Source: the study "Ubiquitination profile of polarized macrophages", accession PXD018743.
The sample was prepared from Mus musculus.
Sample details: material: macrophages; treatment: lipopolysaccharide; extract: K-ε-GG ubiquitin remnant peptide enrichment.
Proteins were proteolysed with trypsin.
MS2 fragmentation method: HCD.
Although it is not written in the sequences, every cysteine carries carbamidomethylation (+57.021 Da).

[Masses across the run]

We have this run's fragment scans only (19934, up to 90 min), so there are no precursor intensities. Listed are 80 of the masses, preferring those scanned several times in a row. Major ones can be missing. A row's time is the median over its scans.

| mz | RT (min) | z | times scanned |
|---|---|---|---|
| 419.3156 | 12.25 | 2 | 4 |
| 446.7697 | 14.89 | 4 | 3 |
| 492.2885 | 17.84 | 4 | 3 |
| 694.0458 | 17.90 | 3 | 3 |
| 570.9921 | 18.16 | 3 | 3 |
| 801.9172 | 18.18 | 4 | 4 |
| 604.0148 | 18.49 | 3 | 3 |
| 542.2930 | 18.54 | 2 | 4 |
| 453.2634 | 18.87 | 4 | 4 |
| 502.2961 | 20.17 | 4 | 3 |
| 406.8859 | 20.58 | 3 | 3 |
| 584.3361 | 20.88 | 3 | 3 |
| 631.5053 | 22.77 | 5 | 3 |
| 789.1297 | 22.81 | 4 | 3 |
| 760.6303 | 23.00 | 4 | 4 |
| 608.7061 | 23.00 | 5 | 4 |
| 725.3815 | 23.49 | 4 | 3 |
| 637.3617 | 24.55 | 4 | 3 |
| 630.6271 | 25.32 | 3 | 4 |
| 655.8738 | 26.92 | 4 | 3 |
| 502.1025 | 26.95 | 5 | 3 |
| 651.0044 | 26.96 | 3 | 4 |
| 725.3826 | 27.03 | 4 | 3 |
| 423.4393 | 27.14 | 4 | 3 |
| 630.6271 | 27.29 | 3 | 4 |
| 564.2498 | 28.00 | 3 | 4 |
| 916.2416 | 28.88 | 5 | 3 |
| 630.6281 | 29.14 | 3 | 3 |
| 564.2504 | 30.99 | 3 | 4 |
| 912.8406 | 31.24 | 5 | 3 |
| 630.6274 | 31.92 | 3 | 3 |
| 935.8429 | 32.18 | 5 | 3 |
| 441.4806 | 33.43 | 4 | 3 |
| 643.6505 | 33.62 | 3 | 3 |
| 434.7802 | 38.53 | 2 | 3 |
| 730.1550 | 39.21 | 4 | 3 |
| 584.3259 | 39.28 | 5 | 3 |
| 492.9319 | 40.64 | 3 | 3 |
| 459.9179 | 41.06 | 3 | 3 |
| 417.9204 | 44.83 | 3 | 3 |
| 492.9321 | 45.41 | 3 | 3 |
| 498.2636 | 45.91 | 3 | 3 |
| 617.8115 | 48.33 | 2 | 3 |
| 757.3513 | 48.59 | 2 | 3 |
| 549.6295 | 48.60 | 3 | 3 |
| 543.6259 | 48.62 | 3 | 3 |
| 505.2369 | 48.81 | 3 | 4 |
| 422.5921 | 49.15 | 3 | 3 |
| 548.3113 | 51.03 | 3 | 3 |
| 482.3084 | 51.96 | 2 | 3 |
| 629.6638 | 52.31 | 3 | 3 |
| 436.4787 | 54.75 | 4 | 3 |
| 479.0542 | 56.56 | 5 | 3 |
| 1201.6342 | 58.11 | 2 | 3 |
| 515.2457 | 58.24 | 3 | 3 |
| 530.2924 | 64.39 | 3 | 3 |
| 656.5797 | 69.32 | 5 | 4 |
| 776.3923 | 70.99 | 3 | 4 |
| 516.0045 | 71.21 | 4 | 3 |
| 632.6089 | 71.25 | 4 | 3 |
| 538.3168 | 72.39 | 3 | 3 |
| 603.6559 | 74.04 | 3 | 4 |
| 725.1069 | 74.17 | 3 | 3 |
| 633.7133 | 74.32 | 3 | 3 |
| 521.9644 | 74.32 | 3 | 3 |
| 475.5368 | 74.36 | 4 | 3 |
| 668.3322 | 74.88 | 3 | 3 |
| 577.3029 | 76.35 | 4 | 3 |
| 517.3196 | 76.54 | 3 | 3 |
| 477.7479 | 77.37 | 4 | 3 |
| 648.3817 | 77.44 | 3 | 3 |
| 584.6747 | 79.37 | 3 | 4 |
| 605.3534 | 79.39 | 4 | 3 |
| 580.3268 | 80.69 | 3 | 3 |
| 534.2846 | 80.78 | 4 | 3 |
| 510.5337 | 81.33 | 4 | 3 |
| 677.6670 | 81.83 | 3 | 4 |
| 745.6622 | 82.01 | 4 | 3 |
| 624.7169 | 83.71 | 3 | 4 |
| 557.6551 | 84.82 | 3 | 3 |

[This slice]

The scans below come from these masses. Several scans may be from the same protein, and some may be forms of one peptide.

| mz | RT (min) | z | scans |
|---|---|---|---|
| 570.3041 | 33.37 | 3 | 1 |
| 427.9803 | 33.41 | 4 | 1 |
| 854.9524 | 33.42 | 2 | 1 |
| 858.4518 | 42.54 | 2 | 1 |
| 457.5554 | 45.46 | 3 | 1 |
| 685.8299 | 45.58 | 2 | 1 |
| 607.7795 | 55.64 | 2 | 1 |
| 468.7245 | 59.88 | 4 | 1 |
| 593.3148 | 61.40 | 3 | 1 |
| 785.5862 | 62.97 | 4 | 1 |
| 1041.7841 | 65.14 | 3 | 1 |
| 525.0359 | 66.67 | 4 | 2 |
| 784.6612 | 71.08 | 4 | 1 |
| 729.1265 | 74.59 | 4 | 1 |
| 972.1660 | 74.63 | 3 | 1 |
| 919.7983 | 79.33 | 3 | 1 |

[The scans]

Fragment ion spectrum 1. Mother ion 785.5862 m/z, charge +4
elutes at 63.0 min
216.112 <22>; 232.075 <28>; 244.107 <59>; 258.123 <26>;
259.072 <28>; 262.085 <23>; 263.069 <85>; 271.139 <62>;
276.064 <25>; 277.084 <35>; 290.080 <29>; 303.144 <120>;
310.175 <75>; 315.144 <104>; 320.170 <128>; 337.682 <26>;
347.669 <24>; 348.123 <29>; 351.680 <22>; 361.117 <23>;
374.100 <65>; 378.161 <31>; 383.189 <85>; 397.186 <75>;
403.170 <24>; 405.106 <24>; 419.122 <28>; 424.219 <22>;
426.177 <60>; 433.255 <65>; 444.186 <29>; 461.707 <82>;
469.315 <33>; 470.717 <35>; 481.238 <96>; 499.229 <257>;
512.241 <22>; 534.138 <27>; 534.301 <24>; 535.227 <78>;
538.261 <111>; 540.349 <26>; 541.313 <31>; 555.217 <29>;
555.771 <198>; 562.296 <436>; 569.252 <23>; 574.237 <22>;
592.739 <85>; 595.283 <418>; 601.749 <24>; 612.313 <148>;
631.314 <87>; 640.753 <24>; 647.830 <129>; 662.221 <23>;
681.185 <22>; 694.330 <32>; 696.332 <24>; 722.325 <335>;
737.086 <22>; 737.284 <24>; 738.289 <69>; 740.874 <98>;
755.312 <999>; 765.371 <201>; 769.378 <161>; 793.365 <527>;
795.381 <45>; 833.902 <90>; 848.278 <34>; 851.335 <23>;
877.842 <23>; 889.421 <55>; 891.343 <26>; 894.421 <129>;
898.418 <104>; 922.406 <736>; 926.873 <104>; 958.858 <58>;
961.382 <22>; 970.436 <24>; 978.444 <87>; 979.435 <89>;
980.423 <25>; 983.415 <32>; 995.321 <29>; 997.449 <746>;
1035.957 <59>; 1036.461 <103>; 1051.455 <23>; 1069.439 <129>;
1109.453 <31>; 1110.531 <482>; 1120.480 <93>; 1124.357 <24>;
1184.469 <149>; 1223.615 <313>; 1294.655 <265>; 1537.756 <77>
Fragment assignments:
y2 310.175
y3 424.219
y4 481.238
y5 538.261
y6 595.283
y7 755.312
y7++ 378.161
y8 997.449
y8++ 499.229
y9 1110.531
y9++ 555.771
y10 1223.615
y10++ 612.313
y11 1294.655
y11++ 647.830
y12++ 740.874
y13 1537.756
y13++ 769.378
y14++ 833.902
y15++ 898.418
y16++ 978.444
y17++ 1035.957
b2 320.170
b3 433.255
b4 562.296
b5 722.325
b6 793.365
b6++ 397.186
b7 922.406
b7++ 461.707
b8 1069.439
b8++ 535.227
b9 1184.469
b9++ 592.739
b15++ 958.858
y7-NH3 738.289
y8-NH3 980.423
y15-H2O++ 889.421
b2-NH3 303.144
a4 534.301
a5 694.330
a6 765.371
int GW-CO 216.112
int CA 232.075
int GW 244.107
int WA 258.123
int EM(+15.99)-H2O 259.072
int EC-CO 262.085
int M(+15.99)D 263.069
int DC 276.064
int EM(+15.99) 277.084
int EC 290.080
int GWA 315.144
int AEM(+15.99) 348.123
int ECA 361.117
int DCE 405.106
int CEE 419.122
int EGWA 444.186
int LLK(+114.04) 469.315
int ALLK(+114.04) 540.349
y17++ iso1 1036.461
Top candidate: YRLECAEM(+15.99)DCEEGWALLK(+114.04)CGGGNYK
Estimated confidence: 0.99

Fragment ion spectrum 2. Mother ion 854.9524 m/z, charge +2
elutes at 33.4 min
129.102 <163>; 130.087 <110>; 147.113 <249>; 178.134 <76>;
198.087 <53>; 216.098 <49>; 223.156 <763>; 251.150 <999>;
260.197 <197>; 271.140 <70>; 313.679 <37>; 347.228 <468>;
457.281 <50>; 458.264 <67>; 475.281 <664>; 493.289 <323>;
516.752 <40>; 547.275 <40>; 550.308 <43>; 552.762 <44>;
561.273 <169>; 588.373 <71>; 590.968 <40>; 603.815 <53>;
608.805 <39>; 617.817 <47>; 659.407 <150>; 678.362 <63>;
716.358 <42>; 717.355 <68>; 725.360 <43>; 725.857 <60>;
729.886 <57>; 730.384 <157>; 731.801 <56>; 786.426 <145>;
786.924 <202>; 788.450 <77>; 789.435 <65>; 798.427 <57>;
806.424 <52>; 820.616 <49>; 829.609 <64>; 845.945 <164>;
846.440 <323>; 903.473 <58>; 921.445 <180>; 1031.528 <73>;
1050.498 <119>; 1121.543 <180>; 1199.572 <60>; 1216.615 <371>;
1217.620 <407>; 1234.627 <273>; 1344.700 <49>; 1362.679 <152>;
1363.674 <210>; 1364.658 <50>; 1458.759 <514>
Fragment assignments:
y1 147.113
y2 260.197
y3 347.228
y4 475.281
y5 588.373
y6 659.407
y7 788.450
y8 903.473
y9 1031.528
y11 1216.615
y11++ 608.805
y12 1458.759
y12++ 729.886
y13++ 786.426
b2 251.150
b3 493.289
b4 550.308
b5 678.362
b6 806.424
b7 921.445
b8 1050.498
b9 1121.543
b9++ 561.273
b10 1234.627
b10++ 617.817
b11 1362.679
b12++ 725.360
y1-H2O 129.102
y1-NH3 130.087
y4-H2O 457.281
y4-NH3 458.264
y11-NH3 1199.572
b8-H2O++ 516.752
b9-NH3++ 552.762
b12-H2O++ 716.358
a2 223.156
precursor-H2O++ 845.945
precursor-NH3++ 846.440
int QS-H2O 198.087
int QS 216.098
b12++ iso1 725.857
y13++ iso1 786.924
y11 iso1 1217.620
b11 iso1 1363.674
Top candidate: HLK(+114.04)GQQDEALQSLK
Estimated confidence: 0.99

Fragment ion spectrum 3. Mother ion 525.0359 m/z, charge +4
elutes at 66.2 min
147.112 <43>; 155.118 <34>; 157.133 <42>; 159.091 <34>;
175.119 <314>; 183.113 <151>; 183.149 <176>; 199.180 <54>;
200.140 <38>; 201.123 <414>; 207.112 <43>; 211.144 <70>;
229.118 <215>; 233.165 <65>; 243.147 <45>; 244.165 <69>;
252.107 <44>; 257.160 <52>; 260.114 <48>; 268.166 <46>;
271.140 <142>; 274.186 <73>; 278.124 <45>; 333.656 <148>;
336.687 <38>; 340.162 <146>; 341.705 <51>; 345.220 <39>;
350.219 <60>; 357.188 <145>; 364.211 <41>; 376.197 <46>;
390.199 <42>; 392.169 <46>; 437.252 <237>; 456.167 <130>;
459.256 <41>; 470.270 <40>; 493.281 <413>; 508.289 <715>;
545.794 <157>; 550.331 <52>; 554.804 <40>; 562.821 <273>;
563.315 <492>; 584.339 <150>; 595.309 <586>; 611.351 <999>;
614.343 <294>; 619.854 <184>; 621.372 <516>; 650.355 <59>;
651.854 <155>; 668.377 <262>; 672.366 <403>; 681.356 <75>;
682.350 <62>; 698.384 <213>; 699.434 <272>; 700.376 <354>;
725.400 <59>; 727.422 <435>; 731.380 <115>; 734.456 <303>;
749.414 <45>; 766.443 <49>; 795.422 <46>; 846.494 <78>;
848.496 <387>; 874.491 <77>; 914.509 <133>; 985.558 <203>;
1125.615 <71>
Fragment assignments:
y1 175.119
y2 274.186
y3 437.252
y4 508.289
y5 621.372
y6 734.456
y7 848.496
y8 985.558
y8++ 493.281
y10++ 595.309
y11++ 651.854
y12++ 700.376
b2 229.118
b4 584.339
b5 698.384
b11++ 682.350
y2-NH3 257.160
y10-CH4SO 1125.615
y10-CH4SO++ 563.315
y11-CH4SO++ 619.854
y12-CH4SO++ 668.377
b5-NH3 681.356
a2 201.123
int PL-CO 183.149
int PL 211.144
int HN 252.107
int PLG 268.166
int K(+114.04)N 357.188
int GM(+15.99)HN 456.167
int IK(+114.04)N 470.270
Top candidate: LDIK(+114.04)NPLGM(+15.99)HNLLAYVR
Estimated confidence: 0.99

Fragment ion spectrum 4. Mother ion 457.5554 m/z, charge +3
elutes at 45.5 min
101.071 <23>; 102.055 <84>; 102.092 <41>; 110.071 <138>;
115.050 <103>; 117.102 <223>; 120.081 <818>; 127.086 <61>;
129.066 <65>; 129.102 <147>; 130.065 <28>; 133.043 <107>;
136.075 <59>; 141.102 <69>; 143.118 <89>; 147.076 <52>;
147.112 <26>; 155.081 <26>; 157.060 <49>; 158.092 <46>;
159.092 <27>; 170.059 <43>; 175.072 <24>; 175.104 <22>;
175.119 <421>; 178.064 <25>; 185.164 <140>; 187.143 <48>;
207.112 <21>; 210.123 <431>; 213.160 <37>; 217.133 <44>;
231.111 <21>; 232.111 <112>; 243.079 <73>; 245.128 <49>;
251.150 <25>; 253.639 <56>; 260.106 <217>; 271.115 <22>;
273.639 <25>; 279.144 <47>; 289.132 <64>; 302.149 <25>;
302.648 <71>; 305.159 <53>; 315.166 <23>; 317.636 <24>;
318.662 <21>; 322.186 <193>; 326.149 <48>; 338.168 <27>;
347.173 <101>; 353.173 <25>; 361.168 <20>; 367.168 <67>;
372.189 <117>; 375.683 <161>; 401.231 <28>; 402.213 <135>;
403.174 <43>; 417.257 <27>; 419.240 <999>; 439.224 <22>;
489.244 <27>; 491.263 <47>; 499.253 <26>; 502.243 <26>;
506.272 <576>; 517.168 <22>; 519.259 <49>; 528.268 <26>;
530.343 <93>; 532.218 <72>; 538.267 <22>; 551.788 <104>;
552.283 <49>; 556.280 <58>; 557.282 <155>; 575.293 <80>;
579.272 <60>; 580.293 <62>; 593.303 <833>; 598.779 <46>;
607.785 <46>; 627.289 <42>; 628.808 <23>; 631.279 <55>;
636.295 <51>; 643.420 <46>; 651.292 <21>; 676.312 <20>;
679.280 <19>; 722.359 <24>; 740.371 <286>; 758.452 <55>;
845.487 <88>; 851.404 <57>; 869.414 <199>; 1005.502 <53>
Fragment assignments:
y1 175.119
y2 322.186
y3 419.240
y3++ 210.123
y4 506.272
y4++ 253.639
y5 593.303
y6 740.371
y7 869.414
y8++ 556.280
y9++ 636.295
b2 260.106
b3 502.243
y1-NH3 158.092
y2-NH3 305.159
y3-H2O 401.231
y3-NH3 402.213
y4-NH3 489.244
y4-NH3++ 245.128
y5-H2O 575.293
y6-H2O 722.359
y7-H2O 851.404
y9-H2O++ 627.289
a2 232.111
int SS-CO 147.076
int SS-H2O 157.060
int SS 175.072
int K(+114.04)E 372.189
int CK(+114.04) 403.174
int K(+114.04)EF 519.259
int CK(+114.04)E 532.218
immonium E 102.055
immonium F 120.081
immonium C(cam) 133.043
Top candidate: VCK(+114.04)EFSSPFR
Estimated confidence: 0.99

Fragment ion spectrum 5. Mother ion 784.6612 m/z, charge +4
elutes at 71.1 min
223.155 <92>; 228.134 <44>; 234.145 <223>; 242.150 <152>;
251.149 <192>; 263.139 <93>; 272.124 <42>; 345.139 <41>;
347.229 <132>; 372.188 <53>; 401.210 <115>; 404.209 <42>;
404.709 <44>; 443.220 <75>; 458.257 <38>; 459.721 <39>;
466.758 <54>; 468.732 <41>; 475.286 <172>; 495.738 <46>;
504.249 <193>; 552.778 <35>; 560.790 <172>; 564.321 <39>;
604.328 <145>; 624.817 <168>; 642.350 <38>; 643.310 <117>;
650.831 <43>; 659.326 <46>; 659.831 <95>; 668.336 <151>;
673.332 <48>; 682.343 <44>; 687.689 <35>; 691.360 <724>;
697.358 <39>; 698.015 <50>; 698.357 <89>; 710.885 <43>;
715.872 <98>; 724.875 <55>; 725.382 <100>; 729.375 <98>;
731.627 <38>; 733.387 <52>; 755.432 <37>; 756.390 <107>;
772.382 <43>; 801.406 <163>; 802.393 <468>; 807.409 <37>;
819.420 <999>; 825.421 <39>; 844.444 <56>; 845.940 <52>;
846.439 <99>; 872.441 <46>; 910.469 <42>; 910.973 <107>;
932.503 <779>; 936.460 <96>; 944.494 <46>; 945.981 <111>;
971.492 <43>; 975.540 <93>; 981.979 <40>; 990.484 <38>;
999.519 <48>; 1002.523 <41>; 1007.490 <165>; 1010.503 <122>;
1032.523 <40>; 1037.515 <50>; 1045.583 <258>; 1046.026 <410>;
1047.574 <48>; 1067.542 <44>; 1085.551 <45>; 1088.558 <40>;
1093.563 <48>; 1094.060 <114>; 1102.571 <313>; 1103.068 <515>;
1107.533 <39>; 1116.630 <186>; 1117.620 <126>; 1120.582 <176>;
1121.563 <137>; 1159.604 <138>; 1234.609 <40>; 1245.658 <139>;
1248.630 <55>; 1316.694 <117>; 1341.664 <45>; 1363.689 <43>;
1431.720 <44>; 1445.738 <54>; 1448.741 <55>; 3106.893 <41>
Fragment assignments:
y2 234.145
y3 347.229
y4 475.286
y5 604.328
y6 691.360
y7 819.420
y8 932.503
y8++ 466.758
y9 1045.583
y10 1116.630
y11 1245.658
y12 1316.694
y13 1445.738
y14++ 844.444
y16++ 944.494
b2 251.149
b5 564.321
b7 807.409
b7++ 404.209
b8 936.460
b8++ 468.732
b9 1007.490
b9++ 504.249
b10 1120.582
b10++ 560.790
b11 1248.630
b11++ 624.817
b12++ 668.336
b13 1448.741
b13++ 724.875
b14++ 845.940
b15++ 910.469
b16++ 945.981
b17++ 1010.503
b18++ 1046.026
b19++ 1102.571
y4-NH3 458.257
y7-H2O 801.406
y7-NH3 802.393
y7-H2O++ 401.210
y17-H2O++ 999.519
y23-H2O++ 1341.664
b8-H2O++ 459.721
b9-NH3++ 495.738
b12-H2O++ 659.326
b12-NH3++ 659.831
b13-NH3 1431.720
b13-H2O++ 715.872
b18-NH3++ 1037.515
b19-H2O++ 1093.563
b19-NH3++ 1094.060
a2 223.155
int LQ 242.150
int AEA 272.124
int QSE 345.139
int K(+114.04)E 372.188
b14++ iso1 846.439
b19++ iso1 1103.068
Top candidate: HLKGQQDEALQSLK(+114.04)EAEALIQSEQLSK
Estimated confidence: 0.99

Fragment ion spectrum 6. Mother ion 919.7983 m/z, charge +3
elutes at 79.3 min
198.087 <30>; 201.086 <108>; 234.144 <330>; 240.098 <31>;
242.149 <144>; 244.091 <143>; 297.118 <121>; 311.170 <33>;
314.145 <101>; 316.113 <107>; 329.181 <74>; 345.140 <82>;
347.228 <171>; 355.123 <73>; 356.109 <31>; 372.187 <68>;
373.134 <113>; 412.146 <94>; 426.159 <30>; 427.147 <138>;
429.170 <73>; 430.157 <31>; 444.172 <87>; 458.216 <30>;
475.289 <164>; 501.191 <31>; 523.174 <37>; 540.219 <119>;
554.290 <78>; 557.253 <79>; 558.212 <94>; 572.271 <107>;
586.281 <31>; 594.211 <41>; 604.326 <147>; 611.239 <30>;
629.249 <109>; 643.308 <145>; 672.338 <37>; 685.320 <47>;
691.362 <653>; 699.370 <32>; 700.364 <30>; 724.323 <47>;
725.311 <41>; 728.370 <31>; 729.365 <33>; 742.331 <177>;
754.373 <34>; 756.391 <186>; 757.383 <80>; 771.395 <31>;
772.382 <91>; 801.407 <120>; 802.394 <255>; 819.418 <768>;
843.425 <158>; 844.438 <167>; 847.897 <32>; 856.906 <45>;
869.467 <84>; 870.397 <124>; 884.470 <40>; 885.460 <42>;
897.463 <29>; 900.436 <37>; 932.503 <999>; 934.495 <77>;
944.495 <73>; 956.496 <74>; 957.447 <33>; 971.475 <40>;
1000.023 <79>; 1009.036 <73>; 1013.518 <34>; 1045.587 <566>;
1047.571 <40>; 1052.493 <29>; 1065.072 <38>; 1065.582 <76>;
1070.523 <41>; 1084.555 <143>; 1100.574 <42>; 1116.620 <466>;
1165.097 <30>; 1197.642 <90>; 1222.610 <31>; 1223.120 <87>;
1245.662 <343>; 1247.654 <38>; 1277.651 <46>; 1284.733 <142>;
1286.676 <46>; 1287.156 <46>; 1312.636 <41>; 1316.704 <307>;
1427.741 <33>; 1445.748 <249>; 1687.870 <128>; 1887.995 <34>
Against scan 5, this peptide measures about 378.24 Da lighter. The peaks in common include scan 5's y8, y9, y10, y11, y12, y13, y14++ and y16++. Moved by the same mass: that scan's b7 to 429.170 (b4 here), b8 to 558.212 (b5 here), b9 to 629.249 (b6 here), b10 to 742.331 (b7 here), b11 to 870.397 (b8 here).
Fragment assignments:
y2 234.144
y3 347.228
y4 475.289
y5 604.326
y6 691.362
y7 819.418
y8 932.503
y9 1045.587
y10 1116.620
y11 1245.662
y12 1316.704
y13 1445.748
y14 1687.870
y14++ 844.438
y16 1887.995
y16++ 944.495
y18++ 1065.072
y19++ 1100.574
y20++ 1165.097
y21++ 1222.610
y22++ 1286.676
b3 314.145
b4 429.170
b5 558.212
b6 629.249
b7 742.331
b8 870.397
b10 1070.523
b11 1312.636
b15++ 856.906
y7-H2O 801.407
y7-NH3 802.394
y13-H2O 1427.741
y17-NH3++ 1000.023
y22-H2O++ 1277.651
b3-NH3 297.118
b4-NH3 412.146
b6-H2O 611.239
b7-H2O 724.323
b7-NH3 725.311
b10-H2O 1052.493
b15-H2O++ 847.897
int EA 201.086
int LQ 242.149
int QD 244.091
int LQS-H2O 311.170
int DEA 316.113
int LQS 329.181
int QSE 345.140
int QDE-H2O 355.123
int K(+114.04)E 372.187
int QDE 373.134
int QDEA 444.172
int QQDE 501.191
y18++ iso1 1065.582
y21++ iso1 1223.120
Top candidate: GQQDEALQSLK(+114.04)EAEALIQSEQLSK
Estimated confidence: 0.99

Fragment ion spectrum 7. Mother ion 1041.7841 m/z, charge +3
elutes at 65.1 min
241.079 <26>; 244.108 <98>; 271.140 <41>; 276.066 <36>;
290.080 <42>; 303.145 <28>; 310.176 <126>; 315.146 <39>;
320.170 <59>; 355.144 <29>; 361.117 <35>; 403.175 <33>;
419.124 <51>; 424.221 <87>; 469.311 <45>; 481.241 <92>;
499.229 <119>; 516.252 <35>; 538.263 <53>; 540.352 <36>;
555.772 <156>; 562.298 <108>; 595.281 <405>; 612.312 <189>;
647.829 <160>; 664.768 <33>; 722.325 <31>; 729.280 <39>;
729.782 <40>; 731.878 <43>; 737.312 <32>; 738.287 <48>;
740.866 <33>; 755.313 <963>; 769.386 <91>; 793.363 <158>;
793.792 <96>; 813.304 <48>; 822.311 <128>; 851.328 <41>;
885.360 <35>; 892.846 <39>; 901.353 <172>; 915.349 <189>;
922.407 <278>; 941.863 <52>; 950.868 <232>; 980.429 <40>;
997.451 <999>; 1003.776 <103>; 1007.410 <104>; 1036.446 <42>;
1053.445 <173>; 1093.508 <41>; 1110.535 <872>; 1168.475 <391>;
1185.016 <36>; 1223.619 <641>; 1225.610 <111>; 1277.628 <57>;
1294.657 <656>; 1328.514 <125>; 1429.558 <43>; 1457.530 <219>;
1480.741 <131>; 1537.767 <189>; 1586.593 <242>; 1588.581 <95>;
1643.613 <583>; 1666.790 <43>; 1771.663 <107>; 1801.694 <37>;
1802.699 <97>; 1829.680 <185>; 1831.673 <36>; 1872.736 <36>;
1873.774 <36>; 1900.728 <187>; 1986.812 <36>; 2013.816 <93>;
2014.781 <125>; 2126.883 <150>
Relative to scan 1, this peptide measures about 15.99 Da lighter. Shared peaks include scan 1's y9++, y10, y10++, y11, y11++, y12++, y13 and y13++. Shifted by that mass, divided by the ion's charge: that scan's b8 to 1053.445, b9 to 1168.475, b15++ to 950.868.
Fragment assignments:
y2 310.176
y3 424.221
y4 481.241
y5 538.263
y6 595.281
y7 755.313
y8 997.451
y8++ 499.229
y9 1110.535
y9++ 555.772
y10 1223.619
y10++ 612.312
y11 1294.657
y11++ 647.829
y12 1480.741
y12++ 740.866
y13 1537.767
y13++ 769.386
y14 1666.790
b2 320.170
b4 562.298
b5 722.325
b6 793.363
b7 922.407
b8 1053.445
b9 1168.475
b10 1328.514
b11 1457.530
b11++ 729.280
b12 1586.593
b12++ 793.792
b13 1643.613
b13++ 822.311
b14 1829.680
b14++ 915.349
b15 1900.728
b15++ 950.868
b16 2013.816
b16++ 1007.410
b17 2126.883
b18++ 1185.016
y7-NH3 738.287
y8-NH3 980.429
y9-NH3 1093.508
y11-NH3 1277.628
b2-NH3 303.145
b13-H2O++ 813.304
b15-H2O++ 941.863
a11 1429.558
a14 1801.694
a15 1872.736
int GW 244.108
int DC 276.066
int EC 290.080
int GWA 315.146
int ECA 361.117
int K(+114.04)C 403.175
int CEE 419.124
int LLK(+114.04) 469.311
int ALLK(+114.04) 540.352
b11++ iso1 729.782
Top candidate: YRLECAEMDCEEGWALLK(+114.04)CGGGNYK
Estimated confidence: 0.99

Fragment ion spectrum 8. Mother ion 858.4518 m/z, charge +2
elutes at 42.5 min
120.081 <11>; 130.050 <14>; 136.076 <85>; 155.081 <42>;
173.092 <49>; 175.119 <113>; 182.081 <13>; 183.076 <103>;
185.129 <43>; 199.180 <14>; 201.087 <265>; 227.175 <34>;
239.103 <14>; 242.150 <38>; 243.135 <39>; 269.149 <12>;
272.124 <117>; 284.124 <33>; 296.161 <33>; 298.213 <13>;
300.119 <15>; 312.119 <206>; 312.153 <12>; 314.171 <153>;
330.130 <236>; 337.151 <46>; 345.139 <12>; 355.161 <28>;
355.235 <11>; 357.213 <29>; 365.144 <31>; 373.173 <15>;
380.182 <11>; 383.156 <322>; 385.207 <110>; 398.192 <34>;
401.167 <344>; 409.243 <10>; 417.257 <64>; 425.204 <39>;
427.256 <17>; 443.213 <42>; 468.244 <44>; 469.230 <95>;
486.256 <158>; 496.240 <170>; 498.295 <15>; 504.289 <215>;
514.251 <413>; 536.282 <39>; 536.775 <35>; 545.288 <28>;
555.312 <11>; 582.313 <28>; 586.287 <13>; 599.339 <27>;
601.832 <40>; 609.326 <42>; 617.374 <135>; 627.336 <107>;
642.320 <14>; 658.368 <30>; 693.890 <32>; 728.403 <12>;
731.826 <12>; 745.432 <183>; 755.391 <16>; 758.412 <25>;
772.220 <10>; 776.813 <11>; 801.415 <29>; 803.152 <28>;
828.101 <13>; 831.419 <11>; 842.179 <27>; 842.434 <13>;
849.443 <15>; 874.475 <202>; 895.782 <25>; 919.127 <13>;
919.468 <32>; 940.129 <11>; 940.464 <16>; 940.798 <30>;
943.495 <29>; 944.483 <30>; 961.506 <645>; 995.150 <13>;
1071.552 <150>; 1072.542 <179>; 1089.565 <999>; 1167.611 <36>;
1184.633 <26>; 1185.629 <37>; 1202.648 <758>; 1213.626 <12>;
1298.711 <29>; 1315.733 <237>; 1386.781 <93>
Fragment assignments:
y1 175.119
y2 417.257
y3 504.289
y4 617.374
y5 745.432
y6 874.475
y7 961.506
y8 1089.565
y8++ 545.288
y9 1202.648
y9++ 601.832
y10 1315.733
y10++ 658.368
y11 1386.781
y11++ 693.890
y12++ 758.412
b2 201.087
b3 330.130
b4 401.167
b5 514.251
b6 627.336
b7 755.391
y5-NH3 728.403
y7-H2O 943.495
y7-NH3 944.483
y8-H2O 1071.552
y8-NH3 1072.542
y8-H2O++ 536.282
y8-NH3++ 536.775
y9-H2O 1184.633
y9-NH3 1185.629
y10-NH3 1298.711
b2-H2O 183.076
b3-H2O 312.119
b4-H2O 383.156
b5-H2O 496.240
b6-H2O 609.326
a2 173.092
a4 373.173
a5 486.256
a6 599.339
precursor-H2O++ 849.443
int AL 185.129
int LI-CO 199.180
int LI 227.175
int IQ 242.150
int AEA 272.124
int EAL-H2O 296.161
int ALI 298.213
int EAL 314.171
int QSE 345.139
int LIQ 355.235
int AEAL 385.207
int EALI 427.256
Top candidate: EAEALIQSEQLSK(+114.04)R
Estimated confidence: 0.99

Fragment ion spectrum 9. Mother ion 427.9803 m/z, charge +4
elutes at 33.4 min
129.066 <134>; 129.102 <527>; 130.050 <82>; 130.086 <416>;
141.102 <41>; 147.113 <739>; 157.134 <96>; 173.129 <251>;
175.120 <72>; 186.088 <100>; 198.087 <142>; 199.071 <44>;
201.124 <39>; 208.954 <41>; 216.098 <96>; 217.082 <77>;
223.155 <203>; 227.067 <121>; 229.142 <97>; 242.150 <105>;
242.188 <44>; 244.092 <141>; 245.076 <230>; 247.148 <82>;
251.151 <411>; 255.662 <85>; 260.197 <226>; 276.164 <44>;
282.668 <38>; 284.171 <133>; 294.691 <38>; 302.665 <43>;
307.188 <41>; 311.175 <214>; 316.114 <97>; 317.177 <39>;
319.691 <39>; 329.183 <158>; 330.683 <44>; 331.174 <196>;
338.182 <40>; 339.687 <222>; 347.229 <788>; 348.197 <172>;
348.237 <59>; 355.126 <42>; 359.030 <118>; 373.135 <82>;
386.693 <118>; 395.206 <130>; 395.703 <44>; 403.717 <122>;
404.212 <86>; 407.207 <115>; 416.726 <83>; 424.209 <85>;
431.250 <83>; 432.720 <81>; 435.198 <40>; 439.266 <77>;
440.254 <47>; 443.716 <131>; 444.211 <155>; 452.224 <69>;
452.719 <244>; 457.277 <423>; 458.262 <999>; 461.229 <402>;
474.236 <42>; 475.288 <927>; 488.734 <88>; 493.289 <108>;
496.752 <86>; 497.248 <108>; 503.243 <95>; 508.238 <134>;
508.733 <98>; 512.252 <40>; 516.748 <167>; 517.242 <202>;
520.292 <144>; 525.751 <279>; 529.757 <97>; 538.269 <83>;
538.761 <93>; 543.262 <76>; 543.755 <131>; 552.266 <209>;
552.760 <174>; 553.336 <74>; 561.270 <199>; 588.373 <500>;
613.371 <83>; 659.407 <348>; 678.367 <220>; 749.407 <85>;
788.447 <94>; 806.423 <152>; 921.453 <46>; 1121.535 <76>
The same neutral mass as scan 2, in a different charge state and at about the same time. Recurring here: that scan's b9++, y1, y2, y3, y4, y5, y6 and y7.
Fragment assignments:
y1 147.113
y2 260.197
y3 347.229
y4 475.288
y5 588.373
y5++ 294.691
y6 659.407
y7 788.447
b2 251.151
b3 493.289
b3++ 247.148
b5 678.367
b5++ 339.687
b6 806.423
b6++ 403.717
b7 921.453
b7++ 461.229
b8++ 525.751
b9 1121.535
b9++ 561.270
y1-H2O 129.102
y1-NH3 130.086
y2-H2O 242.188
y4-H2O 457.277
y4-NH3 458.262
y4-H2O++ 229.142
b5-H2O++ 330.683
b5-NH3++ 331.174
b6-NH3++ 395.206
b7-H2O++ 452.224
b7-NH3++ 452.719
b8-H2O++ 516.748
b8-NH3++ 517.242
b9-H2O++ 552.266
b9-NH3++ 552.760
a2 223.155
int SL-CO 173.129
int GQ 186.088
int QS-H2O 198.087
int SL 201.124
int QS 216.098
int DE-CO 217.082
int DE-H2O 227.067
int LQ 242.150
int QD 244.092
int DE 245.076
int DEA 316.114
int LQS 329.183
int QDE-H2O 355.126
int QDE 373.135
Top candidate: HLK(+114.04)GQQDEALQSLK
Estimated confidence: 0.99

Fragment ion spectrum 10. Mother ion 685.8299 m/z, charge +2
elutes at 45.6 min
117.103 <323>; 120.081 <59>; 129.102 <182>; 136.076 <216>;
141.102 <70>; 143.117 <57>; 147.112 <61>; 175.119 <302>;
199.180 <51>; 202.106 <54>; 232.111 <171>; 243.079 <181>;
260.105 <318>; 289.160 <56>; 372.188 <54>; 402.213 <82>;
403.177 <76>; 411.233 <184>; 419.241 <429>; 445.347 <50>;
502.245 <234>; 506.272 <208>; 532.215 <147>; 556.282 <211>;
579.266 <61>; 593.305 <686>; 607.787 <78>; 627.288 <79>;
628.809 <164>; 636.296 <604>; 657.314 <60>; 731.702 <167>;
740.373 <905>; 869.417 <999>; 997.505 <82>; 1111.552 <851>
Same neutral mass as scan 4, at another charge and at about the same time. Recurring here: scan 4's y1, y3, y4, y5, y6, y7, y8++ and y9++.
Fragment assignments:
y1 175.119
y3 419.241
y4 506.272
y5 593.305
y6 740.373
y7 869.417
y8 1111.552
y8++ 556.282
y9++ 636.296
b2 260.105
b3 502.245
y3-NH3 402.213
y9-H2O++ 627.288
a2 232.111
int K(+114.04)E 372.188
int CK(+114.04) 403.177
int CK(+114.04)E 532.215
immonium F 120.081
Top candidate: VCK(+114.04)EFSSPFR
Estimated confidence: 0.99

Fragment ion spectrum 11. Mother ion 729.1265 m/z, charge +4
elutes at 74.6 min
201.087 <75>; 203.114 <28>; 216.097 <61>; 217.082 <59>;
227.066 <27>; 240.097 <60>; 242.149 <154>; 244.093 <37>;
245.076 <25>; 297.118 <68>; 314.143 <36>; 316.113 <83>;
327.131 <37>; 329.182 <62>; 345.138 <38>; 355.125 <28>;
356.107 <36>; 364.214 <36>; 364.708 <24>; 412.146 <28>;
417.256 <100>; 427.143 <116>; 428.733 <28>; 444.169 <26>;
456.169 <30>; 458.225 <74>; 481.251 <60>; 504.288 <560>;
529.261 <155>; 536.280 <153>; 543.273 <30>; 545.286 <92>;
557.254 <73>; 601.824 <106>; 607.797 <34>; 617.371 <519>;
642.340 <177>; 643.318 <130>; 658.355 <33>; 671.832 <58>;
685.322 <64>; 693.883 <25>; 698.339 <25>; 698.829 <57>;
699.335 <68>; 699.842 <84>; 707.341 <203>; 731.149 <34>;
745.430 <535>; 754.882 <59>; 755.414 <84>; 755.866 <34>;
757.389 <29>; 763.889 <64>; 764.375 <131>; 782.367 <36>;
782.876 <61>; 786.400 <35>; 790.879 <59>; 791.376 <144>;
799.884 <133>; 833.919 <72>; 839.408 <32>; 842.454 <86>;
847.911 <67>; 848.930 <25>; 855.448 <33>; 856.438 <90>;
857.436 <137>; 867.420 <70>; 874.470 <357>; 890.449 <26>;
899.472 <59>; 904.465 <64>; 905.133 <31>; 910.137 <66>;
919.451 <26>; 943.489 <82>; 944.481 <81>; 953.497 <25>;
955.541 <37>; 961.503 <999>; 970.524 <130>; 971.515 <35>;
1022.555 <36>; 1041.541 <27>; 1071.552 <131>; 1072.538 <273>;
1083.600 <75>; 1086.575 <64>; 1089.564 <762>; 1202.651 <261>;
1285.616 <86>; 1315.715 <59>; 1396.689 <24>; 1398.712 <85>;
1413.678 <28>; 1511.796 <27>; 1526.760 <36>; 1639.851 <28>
Relative to scan 8, the neutral mass is about 1197.59 Da heavier. The peaks in common include scan 8's y6, y7, y8, y8++, y9, y9++, y10 and y11++.
Fragment assignments:
y2 417.256
y3 504.288
y4 617.371
y5 745.430
y6 874.470
y7 961.503
y7++ 481.251
y8 1089.564
y8++ 545.286
y9 1202.651
y9++ 601.824
y10 1315.715
y11++ 693.883
y17++ 1022.555
y18++ 1086.575
y23+++ 910.137
b3 314.143
b13++ 699.842
b14++ 764.375
b15++ 799.884
b16++ 856.438
y5-H2O++ 364.214
y5-NH3++ 364.708
y6-NH3 857.436
y6-H2O++ 428.733
y7-H2O 943.489
y7-NH3 944.481
y8-H2O 1071.552
y8-NH3 1072.538
y8-H2O++ 536.280
y16-NH3++ 970.524
b3-NH3 297.118
b4-NH3 412.146
b14-NH3++ 755.866
b15-H2O++ 790.879
b15-NH3++ 791.376
b16-NH3++ 847.911
b17-NH3++ 904.465
int EA 201.087
int QS 216.097
int SE 217.082
int DE-H2O 227.066
int LQ 242.149
int QD 244.093
int DE 245.076
int DEA 316.113
int QSE-H2O 327.131
int LQS 329.182
int QSE 345.138
int QDEA 444.169
int KEAE 458.225
Top candidate: GQQDEALQSLKEAEALIQSEQLSK(+114.04)R
Estimated confidence: 0.99

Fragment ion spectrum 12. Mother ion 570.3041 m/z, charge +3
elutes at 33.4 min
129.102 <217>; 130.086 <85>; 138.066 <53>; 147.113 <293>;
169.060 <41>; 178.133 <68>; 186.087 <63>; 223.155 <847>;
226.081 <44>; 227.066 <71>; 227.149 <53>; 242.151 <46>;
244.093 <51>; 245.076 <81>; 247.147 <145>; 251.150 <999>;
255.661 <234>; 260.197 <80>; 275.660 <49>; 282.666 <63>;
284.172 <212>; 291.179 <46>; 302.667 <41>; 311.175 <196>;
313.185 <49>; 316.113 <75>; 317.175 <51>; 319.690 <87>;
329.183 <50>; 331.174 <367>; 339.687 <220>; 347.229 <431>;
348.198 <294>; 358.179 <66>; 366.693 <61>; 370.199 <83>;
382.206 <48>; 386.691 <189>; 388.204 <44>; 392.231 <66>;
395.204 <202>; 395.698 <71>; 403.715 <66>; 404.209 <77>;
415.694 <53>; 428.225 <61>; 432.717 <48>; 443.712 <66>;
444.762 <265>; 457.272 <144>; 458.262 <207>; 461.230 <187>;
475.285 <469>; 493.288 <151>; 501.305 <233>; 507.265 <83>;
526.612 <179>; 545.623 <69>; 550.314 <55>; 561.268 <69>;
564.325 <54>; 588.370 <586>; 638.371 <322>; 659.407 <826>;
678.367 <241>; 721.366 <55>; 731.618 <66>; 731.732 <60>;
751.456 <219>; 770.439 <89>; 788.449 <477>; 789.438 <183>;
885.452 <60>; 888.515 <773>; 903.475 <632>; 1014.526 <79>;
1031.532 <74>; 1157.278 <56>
Same neutral mass as scan 2, at another charge and at about the same time. Recurring here: that scan's y2, y3, y4, y5, y6, y7, y8 and y9.
Fragment assignments:
y1 147.113
y2 260.197
y3 347.229
y4 475.285
y5 588.370
y6 659.407
y7 788.449
y8 903.475
y9 1031.532
b2 251.150
b3 493.288
b3++ 247.147
b4 550.314
b4++ 275.660
b5 678.367
b5++ 339.687
b6++ 403.715
b7++ 461.230
b9++ 561.268
y1-H2O 129.102
y1-NH3 130.086
y4-H2O 457.272
y4-NH3 458.262
y7-H2O 770.439
y9-H2O++ 507.265
y12-NH3++ 721.366
b5-NH3++ 331.174
b6-NH3++ 395.204
a2 223.155
int GQ 186.087
int DE-H2O 227.066
int LQ 242.151
int QD 244.093
int DE 245.076
int ALQ 313.185
int DEA 316.113
int LQS 329.183
int K(+114.04)GQ 428.225
Top candidate: HLK(+114.04)GQQDEALQSLK
Estimated confidence: 0.99

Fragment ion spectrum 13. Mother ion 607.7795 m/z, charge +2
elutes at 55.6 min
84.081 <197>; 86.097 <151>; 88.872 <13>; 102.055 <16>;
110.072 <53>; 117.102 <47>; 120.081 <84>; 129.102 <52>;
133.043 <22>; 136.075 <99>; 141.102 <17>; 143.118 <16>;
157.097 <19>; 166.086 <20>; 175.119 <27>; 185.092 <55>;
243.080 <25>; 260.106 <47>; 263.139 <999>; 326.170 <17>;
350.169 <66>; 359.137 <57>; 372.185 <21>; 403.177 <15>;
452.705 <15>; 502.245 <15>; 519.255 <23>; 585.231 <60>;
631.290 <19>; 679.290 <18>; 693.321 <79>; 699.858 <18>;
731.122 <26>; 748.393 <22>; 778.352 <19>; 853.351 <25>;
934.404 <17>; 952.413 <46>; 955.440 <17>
Against scan 4, the neutral mass is about 156.10 Da lighter. Recurring here: scan 4's b2 and b3. Moved by the same mass: scan 4's y2 to 166.086 (y1 here), y3 to 263.139 (y2 here), y4 to 350.169 (y3 here).
Fragment assignments:
y1 166.086
y2 263.139
y3 350.169
y7 955.440
b2 260.106
b3 502.245
b4 631.290
b5 778.352
b7 952.413
b7-H2O 934.404
int SP-CO 157.097
int SP 185.092
int K(+114.04)E 372.185
int CK(+114.04) 403.177
int K(+114.04)EF 519.255
int CK(+114.04)EF 679.290
immonium E 102.055
immonium F 120.081
immonium C(cam) 133.043
Top candidate: VCK(+114.04)EFSSPF
Estimated confidence: 0.99

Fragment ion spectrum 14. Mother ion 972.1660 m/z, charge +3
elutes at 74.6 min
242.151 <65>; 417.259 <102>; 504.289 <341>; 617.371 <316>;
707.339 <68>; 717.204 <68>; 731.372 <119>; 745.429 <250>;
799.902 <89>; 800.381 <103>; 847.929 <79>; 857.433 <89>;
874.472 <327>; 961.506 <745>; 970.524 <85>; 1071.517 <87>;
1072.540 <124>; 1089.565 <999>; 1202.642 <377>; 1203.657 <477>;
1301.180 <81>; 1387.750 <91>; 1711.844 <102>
Fragment assignments:
y2 417.259
y3 504.289
y4 617.371
y5 745.429
y6 874.472
y7 961.506
y8 1089.565
y9 1202.642
b16 1711.844
y8-NH3 1072.540
y16-NH3++ 970.524
int LQ 242.151
Top candidate: GQQDEALQSLKEAEALIQSEQLSK(+114.04)R as its M+1 isotope
Estimated confidence: 0.60
Competing matches: GQQDEALQ(+0.98)SLKEAEALIQSEQLSK(+114.04)R 0.15; GQ(+0.98)QDEALQSLKEAEALIQSEQLSK(+114.04)R 0.10; GQQ(+0.98)DEALQSLKEAEALIQSEQLSK(+114.04)R 0.05

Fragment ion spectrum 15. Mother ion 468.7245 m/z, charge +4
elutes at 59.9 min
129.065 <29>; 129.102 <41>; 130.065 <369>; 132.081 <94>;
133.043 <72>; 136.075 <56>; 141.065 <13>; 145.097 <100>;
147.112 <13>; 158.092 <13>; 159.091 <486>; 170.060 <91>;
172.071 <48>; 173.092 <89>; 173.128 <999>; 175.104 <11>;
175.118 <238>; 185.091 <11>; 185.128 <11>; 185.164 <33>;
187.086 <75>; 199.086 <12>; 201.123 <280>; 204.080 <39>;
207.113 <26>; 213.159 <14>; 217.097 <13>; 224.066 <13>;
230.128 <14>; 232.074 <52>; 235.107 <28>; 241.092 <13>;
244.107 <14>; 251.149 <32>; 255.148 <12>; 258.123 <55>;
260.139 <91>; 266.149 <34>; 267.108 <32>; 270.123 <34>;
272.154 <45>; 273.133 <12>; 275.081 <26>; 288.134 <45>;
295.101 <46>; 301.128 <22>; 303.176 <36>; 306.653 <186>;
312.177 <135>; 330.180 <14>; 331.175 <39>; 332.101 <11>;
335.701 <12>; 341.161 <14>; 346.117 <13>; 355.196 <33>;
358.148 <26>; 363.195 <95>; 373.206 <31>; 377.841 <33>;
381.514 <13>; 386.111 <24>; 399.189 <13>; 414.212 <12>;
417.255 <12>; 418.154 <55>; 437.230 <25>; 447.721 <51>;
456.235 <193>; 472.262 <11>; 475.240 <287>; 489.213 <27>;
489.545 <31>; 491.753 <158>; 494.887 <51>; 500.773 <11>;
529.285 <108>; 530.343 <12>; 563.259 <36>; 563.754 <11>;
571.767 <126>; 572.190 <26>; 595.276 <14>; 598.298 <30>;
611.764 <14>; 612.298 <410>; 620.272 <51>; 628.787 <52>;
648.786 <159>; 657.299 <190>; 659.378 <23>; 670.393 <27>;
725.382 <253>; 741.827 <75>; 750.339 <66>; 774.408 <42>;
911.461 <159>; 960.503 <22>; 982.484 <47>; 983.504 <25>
Fragment assignments:
y1 175.118
y2 312.177
y3 475.240
y4 612.298
y4++ 306.653
y5 725.382
y5++ 363.195
y6 911.461
y6++ 456.235
y7++ 491.753
y8++ 571.767
y8+++ 381.514
y9++ 628.787
y10++ 657.299
y11++ 750.339
b2 201.123
b4 373.206
y1-NH3 158.092
y4-NH3 595.276
y6-NH3++ 447.721
y8-NH3++ 563.259
y9-NH3++ 620.272
y10-NH3++ 648.786
y11-NH3++ 741.827
b4-H2O 355.196
b6-H2O 598.298
a2 173.128
int AT-CO 145.097
int GN 172.071
int AT 173.092
int LA 185.128
int CA-CO 204.080
int AW-CO 230.128
int CA 232.074
int WG 244.107
int LH 251.149
int AW 258.123
int TW-CO 260.139
int TW-H2O 270.123
int HY-CO 273.133
int NC 275.081
int TW 288.134
int HY 301.128
int GNC 332.101
int NCA 346.117
int WGN 358.148
int LHY 414.212
int CAW 418.154
int WLH 437.230
immonium C(cam) 133.043
immonium Y 136.075
immonium W 159.091
Top candidate: SLATWGNCAWLHYHR
Estimated confidence: 0.99

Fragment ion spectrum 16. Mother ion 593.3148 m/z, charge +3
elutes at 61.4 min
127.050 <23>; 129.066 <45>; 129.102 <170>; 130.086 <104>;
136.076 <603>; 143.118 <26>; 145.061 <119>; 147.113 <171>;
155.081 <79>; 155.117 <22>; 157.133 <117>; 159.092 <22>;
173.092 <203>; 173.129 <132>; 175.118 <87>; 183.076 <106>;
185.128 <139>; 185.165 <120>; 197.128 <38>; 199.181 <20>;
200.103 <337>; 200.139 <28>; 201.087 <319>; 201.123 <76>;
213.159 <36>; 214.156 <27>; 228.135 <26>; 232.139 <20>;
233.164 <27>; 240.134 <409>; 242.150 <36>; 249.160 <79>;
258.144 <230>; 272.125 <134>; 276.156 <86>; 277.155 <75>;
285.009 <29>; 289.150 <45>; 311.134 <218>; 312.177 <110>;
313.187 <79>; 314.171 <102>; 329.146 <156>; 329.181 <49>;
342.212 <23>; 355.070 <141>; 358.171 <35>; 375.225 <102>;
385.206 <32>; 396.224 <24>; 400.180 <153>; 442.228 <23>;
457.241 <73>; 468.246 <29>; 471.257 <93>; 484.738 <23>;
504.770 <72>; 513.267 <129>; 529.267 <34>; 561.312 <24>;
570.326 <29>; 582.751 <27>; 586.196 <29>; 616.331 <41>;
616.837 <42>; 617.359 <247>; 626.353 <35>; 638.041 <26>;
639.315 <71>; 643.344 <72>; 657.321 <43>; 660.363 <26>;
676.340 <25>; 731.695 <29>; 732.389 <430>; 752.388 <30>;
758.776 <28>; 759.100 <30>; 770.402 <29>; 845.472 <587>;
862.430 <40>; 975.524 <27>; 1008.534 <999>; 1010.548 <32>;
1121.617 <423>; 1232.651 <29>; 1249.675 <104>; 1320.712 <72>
Fragment assignments:
y1 147.113
y2 276.156
y3 375.225
y4 617.359
y5 732.389
y6 845.472
y7 1008.534
y7++ 504.770
y8 1121.617
y8++ 561.312
y9 1249.675
y10 1320.712
b2 145.061
b3 258.144
b4 329.181
b7 657.321
b8 770.402
y1-H2O 129.102
y1-NH3 130.086
y9-NH3 1232.651
y9-H2O++ 616.331
b2-H2O 127.050
b3-H2O 240.134
b7-H2O 639.315
b8-H2O 752.388
int LA-CO 157.133
int AE-CO 173.092
int SL-CO 173.129
int AE-H2O 183.076
int LA 185.128
int AQ 200.103
int AE 201.087
int SL 201.123
int QI-CO 214.156
int QI 242.150
int IY-CO 249.160
int AEA 272.125
int IY 277.155
int EAQ-H2O 311.134
int AQI 313.187
int LAE 314.171
int EAQ 329.146
int K(+114.04)V 342.212
int DK(+114.04) 358.171
int LAEA 385.206
int AEAQ 400.180
int EAQI 442.228
int DK(+114.04)V 457.241
int LDK(+114.04) 471.257
int LDK(+114.04)V 570.326
immonium Y 136.076
y9-H2O++ iso1 616.837
Top candidate: GSLAEAQIYLDK(+114.04)VEK
Estimated confidence: 0.99

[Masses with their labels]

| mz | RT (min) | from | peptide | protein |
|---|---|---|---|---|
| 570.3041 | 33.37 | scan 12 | HLK(+114.04)GQQDEALQSLK | Ifit1 |
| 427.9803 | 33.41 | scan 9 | HLK(+114.04)GQQDEALQSLK | Ifit1 |
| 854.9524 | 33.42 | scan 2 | HLK(+114.04)GQQDEALQSLK | Ifit1 |
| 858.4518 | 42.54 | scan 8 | EAEALIQSEQLSK(+114.04)R | Ifit1 |
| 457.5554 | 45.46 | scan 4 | VCK(+114.04)EFSSPFR | Ifit1 |
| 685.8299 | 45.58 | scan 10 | VCK(+114.04)EFSSPFR | Ifit1 |
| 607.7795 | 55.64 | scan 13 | VCK(+114.04)EFSSPF | Ifit1 |
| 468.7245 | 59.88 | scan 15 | SLATWGNCAWLHYHR | Ifit1 |
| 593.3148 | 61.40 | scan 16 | GSLAEAQIYLDK(+114.04)VEK | Ifit1 |
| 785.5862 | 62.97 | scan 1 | YRLECAEM(+15.99)DCEEGWALLK(+114.04)CGGGNYK | Ifit1 |
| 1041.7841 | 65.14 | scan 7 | YRLECAEMDCEEGWALLK(+114.04)CGGGNYK | Ifit1 |
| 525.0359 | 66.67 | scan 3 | LDIK(+114.04)NPLGM(+15.99)HNLLAYVR | Ifit1 |
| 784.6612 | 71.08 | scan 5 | HLKGQQDEALQSLK(+114.04)EAEALIQSEQLSK | Ifit1 |
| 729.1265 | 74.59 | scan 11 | GQQDEALQSLKEAEALIQSEQLSK(+114.04)R | Ifit1 |
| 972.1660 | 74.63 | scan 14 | GQQDEALQSLKEAEALIQSEQLSK(+114.04)R as its M+1 isotope (uncertain) | Ifit1 |
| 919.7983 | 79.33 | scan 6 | GQQDEALQSLK(+114.04)EAEALIQSEQLSK | Ifit1 |

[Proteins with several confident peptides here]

- Scans 1, 2, 3, 4, 5, 6, 7, 8, 9, 10, 11, 12, 13, 14, 15 and 16: 11 peptides of Antiviral innate immune response effector IFIT1 (Ifit1, Q64282). These scans cover residues 46-155 of its 463 residues.